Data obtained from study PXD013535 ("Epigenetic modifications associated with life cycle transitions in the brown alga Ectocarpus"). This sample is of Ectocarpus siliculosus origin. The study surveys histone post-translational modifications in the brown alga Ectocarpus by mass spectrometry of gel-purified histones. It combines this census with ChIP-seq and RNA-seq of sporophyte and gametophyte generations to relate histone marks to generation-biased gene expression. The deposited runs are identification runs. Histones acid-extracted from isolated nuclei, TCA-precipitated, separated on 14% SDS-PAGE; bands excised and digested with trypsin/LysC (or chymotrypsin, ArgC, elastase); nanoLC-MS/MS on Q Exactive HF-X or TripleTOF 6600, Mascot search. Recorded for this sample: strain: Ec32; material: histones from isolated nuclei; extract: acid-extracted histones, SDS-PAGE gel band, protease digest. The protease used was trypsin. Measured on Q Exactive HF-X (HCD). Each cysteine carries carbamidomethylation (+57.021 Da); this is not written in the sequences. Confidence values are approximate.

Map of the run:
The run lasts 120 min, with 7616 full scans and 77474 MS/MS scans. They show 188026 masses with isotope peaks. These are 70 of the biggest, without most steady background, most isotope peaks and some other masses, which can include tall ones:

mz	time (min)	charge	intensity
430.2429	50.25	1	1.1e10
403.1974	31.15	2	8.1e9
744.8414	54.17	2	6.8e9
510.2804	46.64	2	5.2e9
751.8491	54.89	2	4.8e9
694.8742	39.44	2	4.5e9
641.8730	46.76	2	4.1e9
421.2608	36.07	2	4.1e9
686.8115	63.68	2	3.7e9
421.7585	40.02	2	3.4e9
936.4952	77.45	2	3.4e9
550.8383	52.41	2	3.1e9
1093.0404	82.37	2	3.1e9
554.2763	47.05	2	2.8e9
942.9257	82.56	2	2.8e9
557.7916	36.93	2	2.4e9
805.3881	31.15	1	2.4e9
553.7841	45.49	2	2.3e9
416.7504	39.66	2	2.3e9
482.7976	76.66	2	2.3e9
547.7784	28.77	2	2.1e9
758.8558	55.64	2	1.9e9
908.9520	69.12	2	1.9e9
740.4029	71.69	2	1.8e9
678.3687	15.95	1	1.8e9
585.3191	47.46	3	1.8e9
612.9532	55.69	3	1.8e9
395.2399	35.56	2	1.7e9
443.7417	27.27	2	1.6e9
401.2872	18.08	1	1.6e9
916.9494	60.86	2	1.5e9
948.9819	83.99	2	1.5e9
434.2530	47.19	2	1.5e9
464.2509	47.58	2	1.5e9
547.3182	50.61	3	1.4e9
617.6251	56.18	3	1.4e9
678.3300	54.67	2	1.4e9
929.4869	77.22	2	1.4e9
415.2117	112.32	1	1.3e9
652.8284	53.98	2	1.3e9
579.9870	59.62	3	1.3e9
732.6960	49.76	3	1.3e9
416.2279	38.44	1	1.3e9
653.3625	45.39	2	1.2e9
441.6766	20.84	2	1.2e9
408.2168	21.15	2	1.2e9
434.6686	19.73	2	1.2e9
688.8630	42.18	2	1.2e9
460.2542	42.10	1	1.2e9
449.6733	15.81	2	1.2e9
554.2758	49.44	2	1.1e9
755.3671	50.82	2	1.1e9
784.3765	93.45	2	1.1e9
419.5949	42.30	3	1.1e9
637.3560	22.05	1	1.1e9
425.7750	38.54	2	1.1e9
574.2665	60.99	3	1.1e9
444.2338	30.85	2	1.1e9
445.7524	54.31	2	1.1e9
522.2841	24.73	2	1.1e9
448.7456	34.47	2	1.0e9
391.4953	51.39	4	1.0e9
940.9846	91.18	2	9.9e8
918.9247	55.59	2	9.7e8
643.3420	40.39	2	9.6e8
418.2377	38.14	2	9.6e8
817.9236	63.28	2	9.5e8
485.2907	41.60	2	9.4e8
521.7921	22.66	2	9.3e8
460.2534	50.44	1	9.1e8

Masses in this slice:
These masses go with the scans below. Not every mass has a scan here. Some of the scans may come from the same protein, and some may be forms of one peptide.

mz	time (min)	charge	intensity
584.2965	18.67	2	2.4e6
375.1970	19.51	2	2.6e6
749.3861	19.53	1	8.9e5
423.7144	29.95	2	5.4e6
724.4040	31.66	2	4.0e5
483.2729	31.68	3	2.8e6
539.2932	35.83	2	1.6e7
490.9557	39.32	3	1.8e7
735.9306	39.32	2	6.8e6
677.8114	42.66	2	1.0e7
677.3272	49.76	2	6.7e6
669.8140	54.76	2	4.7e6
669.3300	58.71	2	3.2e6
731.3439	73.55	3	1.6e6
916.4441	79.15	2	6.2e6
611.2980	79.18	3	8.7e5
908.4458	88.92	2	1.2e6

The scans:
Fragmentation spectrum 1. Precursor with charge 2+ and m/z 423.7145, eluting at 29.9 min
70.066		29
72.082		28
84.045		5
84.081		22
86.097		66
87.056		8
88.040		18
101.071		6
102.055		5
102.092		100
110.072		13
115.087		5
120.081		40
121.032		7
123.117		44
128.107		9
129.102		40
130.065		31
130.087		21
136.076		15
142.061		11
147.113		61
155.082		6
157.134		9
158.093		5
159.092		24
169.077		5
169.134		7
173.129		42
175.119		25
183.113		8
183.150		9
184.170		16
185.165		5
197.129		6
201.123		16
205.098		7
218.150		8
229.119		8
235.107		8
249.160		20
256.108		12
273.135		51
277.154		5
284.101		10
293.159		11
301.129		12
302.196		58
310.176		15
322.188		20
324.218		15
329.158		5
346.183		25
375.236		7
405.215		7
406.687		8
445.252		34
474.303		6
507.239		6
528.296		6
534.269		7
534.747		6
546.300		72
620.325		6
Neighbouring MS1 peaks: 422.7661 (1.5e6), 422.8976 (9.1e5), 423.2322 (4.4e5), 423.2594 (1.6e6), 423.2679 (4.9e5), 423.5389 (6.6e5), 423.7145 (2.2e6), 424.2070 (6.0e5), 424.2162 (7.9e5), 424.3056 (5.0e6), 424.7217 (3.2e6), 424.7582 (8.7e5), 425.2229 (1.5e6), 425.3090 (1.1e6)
Putative IDs:
1. NWTVGNR (0.65)
2. another sequence or form (0.35)
Protein: Glycerol-3-phosphate dehydrogenase [NAD(+)] (GPD, D7FY39), if the peptide is right
Fragment assignments:
72.082 → immonium V
87.056 → a1
158.093 → y1-17
159.092 → immonium W
175.119 → y1
273.135 → a2
284.101 → b2-17
301.129 → b2
329.158 → y3-17
346.183 → y3
445.252 → y4
546.300 → y5

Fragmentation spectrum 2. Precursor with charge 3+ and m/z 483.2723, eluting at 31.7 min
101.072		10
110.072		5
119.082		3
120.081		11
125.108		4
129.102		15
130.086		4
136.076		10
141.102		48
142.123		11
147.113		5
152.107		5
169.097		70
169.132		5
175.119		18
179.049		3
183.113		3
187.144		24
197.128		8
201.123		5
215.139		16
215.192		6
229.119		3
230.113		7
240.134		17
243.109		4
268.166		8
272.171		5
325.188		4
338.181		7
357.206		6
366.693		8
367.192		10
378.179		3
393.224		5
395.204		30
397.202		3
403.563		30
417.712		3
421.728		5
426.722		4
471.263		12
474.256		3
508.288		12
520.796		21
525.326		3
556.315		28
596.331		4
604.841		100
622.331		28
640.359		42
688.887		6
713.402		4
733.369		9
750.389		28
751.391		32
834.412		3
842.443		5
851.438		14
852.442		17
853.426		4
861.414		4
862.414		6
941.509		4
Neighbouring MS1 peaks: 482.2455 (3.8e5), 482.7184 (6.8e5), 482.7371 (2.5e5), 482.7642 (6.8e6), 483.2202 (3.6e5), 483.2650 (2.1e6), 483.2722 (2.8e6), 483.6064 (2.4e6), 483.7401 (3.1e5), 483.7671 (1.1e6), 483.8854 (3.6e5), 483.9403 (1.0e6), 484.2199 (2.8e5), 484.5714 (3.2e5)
Putative IDs:
1. APAPAVVETSPRPR (0.99)
Protein: Uncharacterized protein (Esi_0044_0044, D8LNB8)
Fragment assignments:
141.102 → a2
169.097 → b2
175.119 → y1
201.123 → int VE-28
229.119 → int VE
240.134 → b3
268.166 → int PAV
272.171 → y2
357.206 → y6^2
403.563 → y11^3
421.728 → y7^2
471.263 → y8^2
520.796 → y9^2
525.326 → y4
556.315 → y10^2
596.331 → y11-17^2
604.841 → y11^2
640.359 → y12^2
688.887 → y13^2
713.402 → y6
842.443 → y7
941.509 → y8

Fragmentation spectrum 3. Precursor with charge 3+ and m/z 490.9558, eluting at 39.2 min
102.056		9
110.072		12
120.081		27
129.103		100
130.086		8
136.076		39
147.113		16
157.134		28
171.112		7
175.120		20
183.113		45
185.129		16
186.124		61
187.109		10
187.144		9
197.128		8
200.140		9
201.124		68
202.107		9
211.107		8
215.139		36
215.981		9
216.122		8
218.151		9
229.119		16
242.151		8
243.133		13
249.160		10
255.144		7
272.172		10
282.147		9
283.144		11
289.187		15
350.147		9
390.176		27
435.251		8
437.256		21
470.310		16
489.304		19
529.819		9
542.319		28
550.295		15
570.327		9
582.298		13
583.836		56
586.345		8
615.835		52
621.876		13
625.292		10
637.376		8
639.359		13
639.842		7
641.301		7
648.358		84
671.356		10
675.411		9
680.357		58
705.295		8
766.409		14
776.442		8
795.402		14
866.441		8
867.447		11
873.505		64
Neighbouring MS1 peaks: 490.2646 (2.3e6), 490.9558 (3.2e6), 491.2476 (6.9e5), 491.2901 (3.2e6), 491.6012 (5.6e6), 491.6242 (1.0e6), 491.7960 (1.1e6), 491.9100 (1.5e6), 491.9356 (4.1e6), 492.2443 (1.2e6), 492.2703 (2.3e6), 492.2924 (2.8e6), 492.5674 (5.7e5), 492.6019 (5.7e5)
Putative IDs:
1. EVALGKPTSVTVAAK (0.99)
Protein: Glycerol-3-phosphate dehydrogenase [NAD(+)] (GPD, D7FY39)
Fragment assignments:
102.056 → a1
129.103 → y1-18
130.086 → y1-17
147.113 → y1
200.140 → y2-18
201.124 → a2
211.107 → b2-18
218.151 → y2
229.119 → b2
282.147 → b3-18
289.187 → y3
437.256 → y9^2
489.304 → y5
529.819 → y11^2
621.876 → y13^2
675.411 → y7
873.505 → y9
Likely interfering peptide: LAGLYSAER (2+, m/z 490.26): y1 175.120, b2 185.129, b3 242.151, y5 625.292, y7 795.402, y8 866.441

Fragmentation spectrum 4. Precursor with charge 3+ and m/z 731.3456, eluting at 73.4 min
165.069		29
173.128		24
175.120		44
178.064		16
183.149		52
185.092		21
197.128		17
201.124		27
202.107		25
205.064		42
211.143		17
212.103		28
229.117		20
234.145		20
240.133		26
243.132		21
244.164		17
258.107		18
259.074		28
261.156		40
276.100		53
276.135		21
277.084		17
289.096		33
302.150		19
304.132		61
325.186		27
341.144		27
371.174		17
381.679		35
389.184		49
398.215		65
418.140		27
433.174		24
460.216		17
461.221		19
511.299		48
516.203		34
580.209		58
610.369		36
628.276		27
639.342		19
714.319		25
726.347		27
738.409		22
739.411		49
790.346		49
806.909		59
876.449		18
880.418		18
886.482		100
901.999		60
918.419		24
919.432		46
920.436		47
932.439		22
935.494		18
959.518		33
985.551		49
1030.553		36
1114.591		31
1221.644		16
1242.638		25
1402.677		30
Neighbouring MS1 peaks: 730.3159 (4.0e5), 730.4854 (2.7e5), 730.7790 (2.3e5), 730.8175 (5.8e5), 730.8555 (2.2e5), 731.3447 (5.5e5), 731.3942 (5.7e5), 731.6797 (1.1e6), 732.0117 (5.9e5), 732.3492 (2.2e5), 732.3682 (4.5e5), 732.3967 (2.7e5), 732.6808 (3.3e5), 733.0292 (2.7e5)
Putative IDs:
1. M(+15.99)GVEM(+15.99)PICQEVFEVLHNK (0.99)
Protein: Glycerol-3-phosphate dehydrogenase [NAD(+)] (GPD, D7FY39)
Fragment assignments:
205.064 → b2
240.133 → b3-64
261.156 → y2
276.135 → a3
304.132 → b3
371.174 → int PIC
398.215 → y3
418.140 → int CQE
433.174 → b4
511.299 → y4
580.209 → b5
610.369 → y5
628.276 → int PICQE
726.347 → b7-64
739.411 → y6
790.346 → b7
806.909 → y13^2
886.482 → y7
985.551 → y8
1114.591 → y9
1242.638 → y10
1402.677 → y11

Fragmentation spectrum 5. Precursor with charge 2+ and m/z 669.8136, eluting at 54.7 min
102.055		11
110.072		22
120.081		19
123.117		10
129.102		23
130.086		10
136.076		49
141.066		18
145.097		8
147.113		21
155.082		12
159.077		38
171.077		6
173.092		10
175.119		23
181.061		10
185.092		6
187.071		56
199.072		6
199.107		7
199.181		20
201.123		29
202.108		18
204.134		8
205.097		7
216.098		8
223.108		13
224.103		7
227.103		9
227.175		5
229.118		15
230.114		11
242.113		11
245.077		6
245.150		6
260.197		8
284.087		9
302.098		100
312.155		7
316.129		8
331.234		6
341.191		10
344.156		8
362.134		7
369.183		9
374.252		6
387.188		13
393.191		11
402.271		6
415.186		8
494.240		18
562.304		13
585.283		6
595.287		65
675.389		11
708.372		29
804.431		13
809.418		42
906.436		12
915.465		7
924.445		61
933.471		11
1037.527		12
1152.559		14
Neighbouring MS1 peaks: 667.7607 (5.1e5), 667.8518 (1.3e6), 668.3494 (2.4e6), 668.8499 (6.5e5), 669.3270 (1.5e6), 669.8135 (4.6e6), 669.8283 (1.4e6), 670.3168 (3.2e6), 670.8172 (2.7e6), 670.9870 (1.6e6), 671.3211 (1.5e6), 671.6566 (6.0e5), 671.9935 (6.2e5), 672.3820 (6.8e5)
Putative IDs:
1. GEDLDTITTSMR (0.99)
Protein: Glycerol-3-phosphate dehydrogenase [NAD(+)] (GPD, D7FY39)
Fragment assignments:
102.055 → immonium E
159.077 → a2
175.119 → y1
187.071 → b2
201.123 → int DL-28
229.118 → int DL
245.077 → int ED
284.087 → b3-18
302.098 → b3
387.188 → a4
393.191 → y3
415.186 → b4
494.240 → y4
595.287 → y5
708.372 → y6
809.418 → y7
906.436 → y8-18
924.445 → y8
1037.527 → y9
1152.559 → y10

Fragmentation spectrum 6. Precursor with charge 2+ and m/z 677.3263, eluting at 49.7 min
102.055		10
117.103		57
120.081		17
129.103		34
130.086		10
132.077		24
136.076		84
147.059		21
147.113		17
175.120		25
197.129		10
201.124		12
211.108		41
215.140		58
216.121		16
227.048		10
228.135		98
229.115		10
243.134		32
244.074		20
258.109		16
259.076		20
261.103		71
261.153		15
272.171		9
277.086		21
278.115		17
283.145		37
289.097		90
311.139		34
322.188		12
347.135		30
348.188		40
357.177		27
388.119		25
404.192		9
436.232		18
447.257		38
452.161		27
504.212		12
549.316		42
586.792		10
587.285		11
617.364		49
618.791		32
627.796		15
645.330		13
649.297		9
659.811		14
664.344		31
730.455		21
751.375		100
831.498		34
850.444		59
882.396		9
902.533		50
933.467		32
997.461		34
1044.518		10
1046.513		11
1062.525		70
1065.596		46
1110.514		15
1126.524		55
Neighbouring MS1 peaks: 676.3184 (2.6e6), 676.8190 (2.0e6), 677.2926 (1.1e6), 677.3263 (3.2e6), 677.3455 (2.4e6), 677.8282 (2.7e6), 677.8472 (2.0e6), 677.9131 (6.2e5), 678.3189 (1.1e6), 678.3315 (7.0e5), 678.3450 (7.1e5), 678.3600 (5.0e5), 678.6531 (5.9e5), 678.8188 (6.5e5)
Putative IDs:
1. VQEM(+15.99)VSDLNFR (0.99)
Protein: Glycerol-3-phosphate dehydrogenase [NAD(+)] (GPD, D7FY39)
Fragment assignments:
102.055 → immonium E
120.081 → immonium F
175.120 → y1
211.108 → b2-17
228.135 → b2
322.188 → y2
357.177 → b3
436.232 → y3
504.212 → b4
549.316 → y4
618.791 → y10-18^2
627.796 → y10^2
645.330 → p-64^2
664.344 → y5
751.375 → y6
850.444 → y7
1062.525 → y9-64
1126.524 → y9

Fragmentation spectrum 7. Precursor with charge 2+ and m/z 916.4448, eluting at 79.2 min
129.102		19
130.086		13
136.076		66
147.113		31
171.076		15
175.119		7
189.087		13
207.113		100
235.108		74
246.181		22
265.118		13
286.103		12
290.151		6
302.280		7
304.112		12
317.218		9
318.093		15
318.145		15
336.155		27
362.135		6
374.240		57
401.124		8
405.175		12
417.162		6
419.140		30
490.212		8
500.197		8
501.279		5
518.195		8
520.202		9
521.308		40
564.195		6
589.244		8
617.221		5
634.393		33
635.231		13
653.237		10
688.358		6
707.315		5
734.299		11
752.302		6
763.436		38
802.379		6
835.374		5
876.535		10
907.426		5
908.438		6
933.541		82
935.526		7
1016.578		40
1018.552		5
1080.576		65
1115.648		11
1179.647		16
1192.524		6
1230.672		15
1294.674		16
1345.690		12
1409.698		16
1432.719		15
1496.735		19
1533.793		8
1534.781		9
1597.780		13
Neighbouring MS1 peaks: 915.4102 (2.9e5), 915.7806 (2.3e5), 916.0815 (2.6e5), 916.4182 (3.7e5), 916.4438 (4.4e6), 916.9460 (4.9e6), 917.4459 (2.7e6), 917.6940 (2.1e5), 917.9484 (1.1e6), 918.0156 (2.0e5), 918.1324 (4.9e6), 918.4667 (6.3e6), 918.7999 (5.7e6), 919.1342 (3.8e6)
Putative IDs:
1. AYTSDDVM(+15.99)GLELFGAVK (0.99)
Protein: Glycerol-3-phosphate dehydrogenase [NAD(+)] (GPD, D7FY39)
Fragment assignments:
129.102 → y1-18
130.086 → y1-17
136.076 → immonium Y
147.113 → y1
171.076 → int TS-18
189.087 → int TS
207.113 → a2
235.108 → b2
246.181 → y2
265.118 → int YT
286.103 → int TSD-18
304.112 → int TSD
317.218 → y3
318.093 → int SDD
318.145 → b3-18
336.155 → b3
362.135 → int DVM(+15.99)
374.240 → y4
405.175 → b4-18
417.162 → int SDDV
419.140 → int TSDD
520.202 → b5-18
521.308 → y5
634.393 → y6
635.231 → b6-18
653.237 → b6
734.299 → b7-18
763.436 → y7
933.541 → y9
1016.578 → y10-64
1080.576 → y10
1115.648 → y11-64
1179.647 → y11
1230.672 → y12-64
1294.674 → y12
1409.698 → y13
1496.735 → y14
1597.780 → y15

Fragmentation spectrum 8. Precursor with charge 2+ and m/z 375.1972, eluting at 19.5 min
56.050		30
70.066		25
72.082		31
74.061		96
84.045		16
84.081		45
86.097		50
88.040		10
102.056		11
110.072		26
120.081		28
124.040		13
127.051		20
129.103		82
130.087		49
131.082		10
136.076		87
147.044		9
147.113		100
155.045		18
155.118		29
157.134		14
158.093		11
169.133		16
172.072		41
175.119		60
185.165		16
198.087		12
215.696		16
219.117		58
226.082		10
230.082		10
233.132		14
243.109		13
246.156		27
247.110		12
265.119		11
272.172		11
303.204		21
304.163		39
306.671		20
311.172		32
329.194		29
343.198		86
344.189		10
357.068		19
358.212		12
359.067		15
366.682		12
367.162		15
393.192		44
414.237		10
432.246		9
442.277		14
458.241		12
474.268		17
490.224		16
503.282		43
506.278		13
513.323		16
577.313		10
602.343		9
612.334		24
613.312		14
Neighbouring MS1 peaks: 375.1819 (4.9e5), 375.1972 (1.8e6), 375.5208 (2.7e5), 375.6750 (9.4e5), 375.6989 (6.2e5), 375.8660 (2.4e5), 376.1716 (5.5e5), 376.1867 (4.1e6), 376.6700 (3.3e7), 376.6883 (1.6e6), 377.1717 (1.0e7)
Putative IDs:
1. M(+15.99)VAEGVK (0.99)
Protein: Glycerol-3-phosphate dehydrogenase [NAD(+)] (GPD, D7FY39)
Fragment assignments:
72.082 → immonium V
84.045 → immonium E-18
84.081 → immonium K-17
102.056 → immonium E
129.103 → y1-18
130.087 → y1-17
147.113 → y1
219.117 → a2
247.110 → b2
303.204 → y3
343.198 → p-64^2
366.682 → p-17^2
414.237 → y4-18
432.246 → y4
503.282 → y5
602.343 → y6

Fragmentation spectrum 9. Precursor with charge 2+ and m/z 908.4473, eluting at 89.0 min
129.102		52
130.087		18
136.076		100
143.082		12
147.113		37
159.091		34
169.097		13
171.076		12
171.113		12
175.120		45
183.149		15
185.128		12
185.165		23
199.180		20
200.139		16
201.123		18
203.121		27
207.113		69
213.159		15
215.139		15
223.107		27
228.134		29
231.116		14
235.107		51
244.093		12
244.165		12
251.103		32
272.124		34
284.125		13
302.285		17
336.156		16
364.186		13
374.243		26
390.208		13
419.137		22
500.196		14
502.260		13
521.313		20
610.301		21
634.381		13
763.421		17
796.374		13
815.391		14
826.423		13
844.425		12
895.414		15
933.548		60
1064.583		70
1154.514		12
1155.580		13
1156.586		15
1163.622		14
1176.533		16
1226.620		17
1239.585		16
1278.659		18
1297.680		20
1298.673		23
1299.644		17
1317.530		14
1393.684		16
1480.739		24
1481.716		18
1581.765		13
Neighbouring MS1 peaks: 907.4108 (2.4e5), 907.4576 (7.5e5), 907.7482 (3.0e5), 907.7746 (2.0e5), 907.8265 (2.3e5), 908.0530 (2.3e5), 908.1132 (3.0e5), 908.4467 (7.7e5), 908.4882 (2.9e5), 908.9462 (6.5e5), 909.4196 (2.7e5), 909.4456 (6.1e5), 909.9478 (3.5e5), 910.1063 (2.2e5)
Relative to scan 7, the neutral mass is about 15.99 Da lighter. Recurring here: scan 7's b2, b3, y1, y4, y5, y6, y7 and y9. Shifted by that mass: that scan's y10 to 1064.583, y12 to 1278.659, y13 to 1393.684, y14 to 1480.739, y15 to 1581.765.
Putative IDs:
1. AYTSDDVMGLELFGAVK (0.99)
Protein: Glycerol-3-phosphate dehydrogenase [NAD(+)] (GPD, D7FY39)
Fragment assignments:
129.102 → y1-18
130.087 → y1-17
136.076 → immonium Y
147.113 → y1
207.113 → a2
228.134 → int GAV
235.107 → b2
336.156 → b3
374.243 → y4
521.313 → y5
634.381 → y6
763.421 → y7
933.548 → y9
1064.583 → y10
1278.659 → y12
1393.684 → y13
1480.739 → y14
1581.765 → y15

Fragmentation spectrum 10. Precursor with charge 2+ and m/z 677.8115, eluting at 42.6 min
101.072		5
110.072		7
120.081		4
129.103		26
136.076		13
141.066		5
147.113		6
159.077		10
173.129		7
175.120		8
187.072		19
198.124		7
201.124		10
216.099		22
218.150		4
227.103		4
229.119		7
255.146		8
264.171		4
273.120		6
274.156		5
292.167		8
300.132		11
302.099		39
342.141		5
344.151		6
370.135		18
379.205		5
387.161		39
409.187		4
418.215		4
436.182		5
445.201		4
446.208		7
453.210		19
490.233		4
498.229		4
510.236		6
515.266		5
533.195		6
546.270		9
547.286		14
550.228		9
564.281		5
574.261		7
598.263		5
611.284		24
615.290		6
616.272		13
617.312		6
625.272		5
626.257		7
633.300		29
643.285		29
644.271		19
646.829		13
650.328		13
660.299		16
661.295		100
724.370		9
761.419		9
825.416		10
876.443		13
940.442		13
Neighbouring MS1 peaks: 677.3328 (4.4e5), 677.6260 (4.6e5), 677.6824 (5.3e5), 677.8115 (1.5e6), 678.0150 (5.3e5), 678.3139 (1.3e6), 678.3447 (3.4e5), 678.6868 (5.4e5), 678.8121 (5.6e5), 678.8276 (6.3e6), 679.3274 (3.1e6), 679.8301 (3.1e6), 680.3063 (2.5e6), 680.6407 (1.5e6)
Against scan 5, this peptide measures about 16.00 Da heavier. Recurring here: scan 5's b2, b3 and y1. Moved by the same mass: that scan's y3 to 409.187, y4 to 510.236, y5 to 611.284, y6 to 724.370, y7 to 825.416.
Putative IDs:
1. GEDLDTITTSM(+15.99)R (0.99)
Protein: Glycerol-3-phosphate dehydrogenase [NAD(+)] (GPD, D7FY39)
Fragment assignments:
159.077 → a2
175.120 → y1
187.072 → b2
302.099 → b3
409.187 → y3
510.236 → y4
547.286 → y5-64
611.284 → y5
724.370 → y6
761.419 → y7-64
825.416 → y7
876.443 → y8-64
940.442 → y8

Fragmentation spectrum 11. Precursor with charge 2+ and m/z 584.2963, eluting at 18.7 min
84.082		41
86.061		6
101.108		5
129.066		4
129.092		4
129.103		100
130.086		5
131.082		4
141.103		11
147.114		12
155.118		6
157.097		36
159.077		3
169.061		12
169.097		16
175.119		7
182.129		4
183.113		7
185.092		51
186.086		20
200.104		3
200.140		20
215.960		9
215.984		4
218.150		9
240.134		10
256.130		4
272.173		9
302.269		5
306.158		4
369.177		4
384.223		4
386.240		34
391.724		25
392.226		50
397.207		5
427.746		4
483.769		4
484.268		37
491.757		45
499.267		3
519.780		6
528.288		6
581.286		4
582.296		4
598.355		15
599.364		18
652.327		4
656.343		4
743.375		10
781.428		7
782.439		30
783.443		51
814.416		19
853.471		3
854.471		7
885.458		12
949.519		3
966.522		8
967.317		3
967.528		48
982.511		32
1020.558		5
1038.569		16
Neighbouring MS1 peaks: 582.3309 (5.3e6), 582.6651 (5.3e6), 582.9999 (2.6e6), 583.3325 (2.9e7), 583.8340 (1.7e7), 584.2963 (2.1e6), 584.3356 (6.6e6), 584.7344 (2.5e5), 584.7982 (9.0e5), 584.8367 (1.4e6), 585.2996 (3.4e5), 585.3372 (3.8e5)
Putative IDs:
1. GQPAASQQQPR (0.99)
Protein: Uncharacterized protein (Esi_0044_0044, D8LNB8)
Fragment assignments:
169.061 → b2-17
175.119 → y1
186.086 → b2
272.173 → y2
491.757 → y9^2
528.288 → y4
656.343 → y5
743.375 → y6
814.416 → y7
885.458 → y8
982.511 → y9

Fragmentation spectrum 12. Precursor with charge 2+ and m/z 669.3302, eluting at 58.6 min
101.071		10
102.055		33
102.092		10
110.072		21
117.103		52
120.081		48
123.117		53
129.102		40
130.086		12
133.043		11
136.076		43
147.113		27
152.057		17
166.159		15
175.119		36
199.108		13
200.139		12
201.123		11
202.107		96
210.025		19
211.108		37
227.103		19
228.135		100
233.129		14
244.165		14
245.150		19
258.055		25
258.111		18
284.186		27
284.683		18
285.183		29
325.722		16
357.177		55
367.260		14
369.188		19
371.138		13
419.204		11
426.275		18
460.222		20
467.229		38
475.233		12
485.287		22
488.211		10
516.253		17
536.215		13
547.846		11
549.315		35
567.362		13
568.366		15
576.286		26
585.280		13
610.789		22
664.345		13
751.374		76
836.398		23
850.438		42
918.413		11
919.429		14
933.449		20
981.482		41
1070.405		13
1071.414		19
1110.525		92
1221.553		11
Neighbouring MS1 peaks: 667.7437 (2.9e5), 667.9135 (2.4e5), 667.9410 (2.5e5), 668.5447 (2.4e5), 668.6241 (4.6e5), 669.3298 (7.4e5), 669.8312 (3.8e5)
Against scan 6, this peptide measures about 15.99 Da lighter. Recurring here: that scan's b2, b3, y1, y4, y5, y6 and y7. Moved by the same mass: scan 6's y9 to 1110.525.
Putative IDs:
1. VQEMVSDLNFR (0.99)
Protein: Glycerol-3-phosphate dehydrogenase [NAD(+)] (GPD, D7FY39)
Fragment assignments:
101.071 → immonium Q
102.055 → immonium E
120.081 → immonium F
175.119 → y1
200.139 → a2
211.108 → b2-17
228.135 → b2
357.177 → b3
419.204 → y3-17
549.315 → y4
610.789 → y10-18^2
664.345 → y5
751.374 → y6
850.438 → y7
981.482 → y8
1110.525 → y9
1221.553 → y10-17

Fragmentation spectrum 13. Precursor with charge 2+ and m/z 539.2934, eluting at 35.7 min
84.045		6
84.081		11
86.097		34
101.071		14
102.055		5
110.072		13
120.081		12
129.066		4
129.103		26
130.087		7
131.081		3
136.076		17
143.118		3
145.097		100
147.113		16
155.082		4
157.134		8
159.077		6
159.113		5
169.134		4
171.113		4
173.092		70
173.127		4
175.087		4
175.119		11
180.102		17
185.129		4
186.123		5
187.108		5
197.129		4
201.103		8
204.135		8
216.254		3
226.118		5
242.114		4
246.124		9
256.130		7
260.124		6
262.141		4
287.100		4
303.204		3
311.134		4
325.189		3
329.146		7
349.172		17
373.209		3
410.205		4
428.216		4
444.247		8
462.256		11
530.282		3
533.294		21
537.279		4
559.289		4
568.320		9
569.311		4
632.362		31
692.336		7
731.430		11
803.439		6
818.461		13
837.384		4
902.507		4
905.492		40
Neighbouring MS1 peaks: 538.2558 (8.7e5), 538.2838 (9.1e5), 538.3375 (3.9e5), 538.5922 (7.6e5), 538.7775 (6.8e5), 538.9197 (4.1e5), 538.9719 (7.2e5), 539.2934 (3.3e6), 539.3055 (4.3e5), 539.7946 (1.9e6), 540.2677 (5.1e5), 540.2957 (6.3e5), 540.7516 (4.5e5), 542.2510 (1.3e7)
Putative IDs:
1. TASSVVALSDK (0.99)
Protein: Glycerol-3-phosphate dehydrogenase [NAD(+)] (GPD, D7FY39)
Fragment assignments:
84.081 → immonium K-17
86.097 → immonium L/I
129.103 → y1-18
130.087 → y1-17
131.081 → int AS-28
143.118 → int VA-28
145.097 → a2
147.113 → y1
155.082 → b2-18
157.134 → int AL-28
159.077 → int AS
159.113 → int SV-28
171.113 → int VA
173.092 → b2
185.129 → int AL
187.108 → int SV
242.114 → b3-18
260.124 → b3
262.141 → y2
329.146 → b4-18
349.172 → y3
373.209 → int SSVV
428.216 → b5-18
444.247 → y4-18
462.256 → y4
533.294 → y5
632.362 → y6
731.430 → y7
818.461 → y8
905.492 → y9

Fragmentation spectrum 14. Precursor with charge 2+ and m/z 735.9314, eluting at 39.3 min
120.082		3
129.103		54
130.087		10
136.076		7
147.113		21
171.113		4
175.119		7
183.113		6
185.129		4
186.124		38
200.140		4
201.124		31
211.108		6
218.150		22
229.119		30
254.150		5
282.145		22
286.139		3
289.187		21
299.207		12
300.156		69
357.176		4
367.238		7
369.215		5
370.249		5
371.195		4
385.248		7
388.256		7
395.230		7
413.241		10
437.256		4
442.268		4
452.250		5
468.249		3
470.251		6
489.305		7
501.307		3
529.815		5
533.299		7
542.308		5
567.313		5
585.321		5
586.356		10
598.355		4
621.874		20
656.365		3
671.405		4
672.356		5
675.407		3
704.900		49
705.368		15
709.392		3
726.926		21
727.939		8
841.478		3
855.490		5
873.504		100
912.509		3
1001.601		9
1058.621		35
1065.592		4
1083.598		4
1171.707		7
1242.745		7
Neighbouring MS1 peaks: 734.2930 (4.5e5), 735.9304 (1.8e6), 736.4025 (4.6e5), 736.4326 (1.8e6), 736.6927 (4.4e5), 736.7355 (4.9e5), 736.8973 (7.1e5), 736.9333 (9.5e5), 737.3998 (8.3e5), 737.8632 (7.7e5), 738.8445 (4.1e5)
Same neutral mass as scan 3, at another charge and at about the same time. Shared peaks include that scan's y2, y3, y5, y7, y9, y9^2, y11^2 and y13^2.
Putative IDs:
1. EVALGKPTSVTVAAK (0.99)
Protein: Glycerol-3-phosphate dehydrogenase [NAD(+)] (GPD, D7FY39)
Fragment assignments:
129.103 → y1-18
130.087 → y1-17
147.113 → y1
171.113 → int VA
185.129 → int AL
186.124 → int GK
200.140 → y2-18
201.124 → a2
211.108 → b2-18
218.150 → y2
229.119 → b2
282.145 → b3-18
286.139 → int PTS
289.187 → y3
299.207 → int LGK
300.156 → b3
385.248 → a4
388.256 → y4
395.230 → b4-18
413.241 → b4
437.256 → y9^2
452.250 → b5-18
489.305 → y5
501.307 → y10^2
529.815 → y11^2
533.299 → b11-18^2
542.308 → b11^2
585.321 → int PTSVTV
586.356 → y12^2
598.355 → b6
621.874 → y13^2
671.405 → y14^2
675.407 → y7
726.926 → p-18^2
855.490 → y9-18
873.504 → y9
1001.601 → y10
1058.621 → y11
1065.592 → b11-18
1083.598 → b11
1171.707 → y12
1242.745 → y13

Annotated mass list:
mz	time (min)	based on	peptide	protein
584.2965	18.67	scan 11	GQPAASQQQPR	Uncharacterized protein (D8LNB8)
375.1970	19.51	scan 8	M(+15.99)VAEGVK	GPD
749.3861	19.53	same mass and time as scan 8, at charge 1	M(+15.99)VAEGVK	GPD
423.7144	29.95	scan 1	NWTVGNR (uncertain)	GPD, if the peptide is right
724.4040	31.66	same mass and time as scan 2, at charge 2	APAPAVVETSPRPR	Uncharacterized protein (D8LNB8)
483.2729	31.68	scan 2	APAPAVVETSPRPR	Uncharacterized protein (D8LNB8)
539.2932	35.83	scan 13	TASSVVALSDK	GPD
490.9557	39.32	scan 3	EVALGKPTSVTVAAK	GPD
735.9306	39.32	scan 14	EVALGKPTSVTVAAK	GPD
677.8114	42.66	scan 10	GEDLDTITTSM(+15.99)R	GPD
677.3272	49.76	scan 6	VQEM(+15.99)VSDLNFR	GPD
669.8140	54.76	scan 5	GEDLDTITTSMR	GPD
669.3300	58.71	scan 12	VQEMVSDLNFR	GPD
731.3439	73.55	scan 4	M(+15.99)GVEM(+15.99)PICQEVFEVLHNK	GPD
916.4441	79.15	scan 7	AYTSDDVM(+15.99)GLELFGAVK	GPD
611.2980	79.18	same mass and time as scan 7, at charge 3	AYTSDDVM(+15.99)GLELFGAVK	GPD
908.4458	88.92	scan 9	AYTSDDVMGLELFGAVK	GPD

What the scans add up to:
- Scans 2 and 11: 2 peptides of Uncharacterized protein (Esi_0044_0044, D8LNB8). These scans cover residues 600-610 and 652-665 of its 1663 residues.
- Scans 3, 4, 5, 6, 7, 8, 9, 10, 12, 13 and 14: 7 peptides of Glycerol-3-phosphate dehydrogenase [NAD(+)] (GPD, D7FY39). These scans cover residues 150-164, 172-199 and 274-321 of its 358 residues. Scan 1 may belong here too.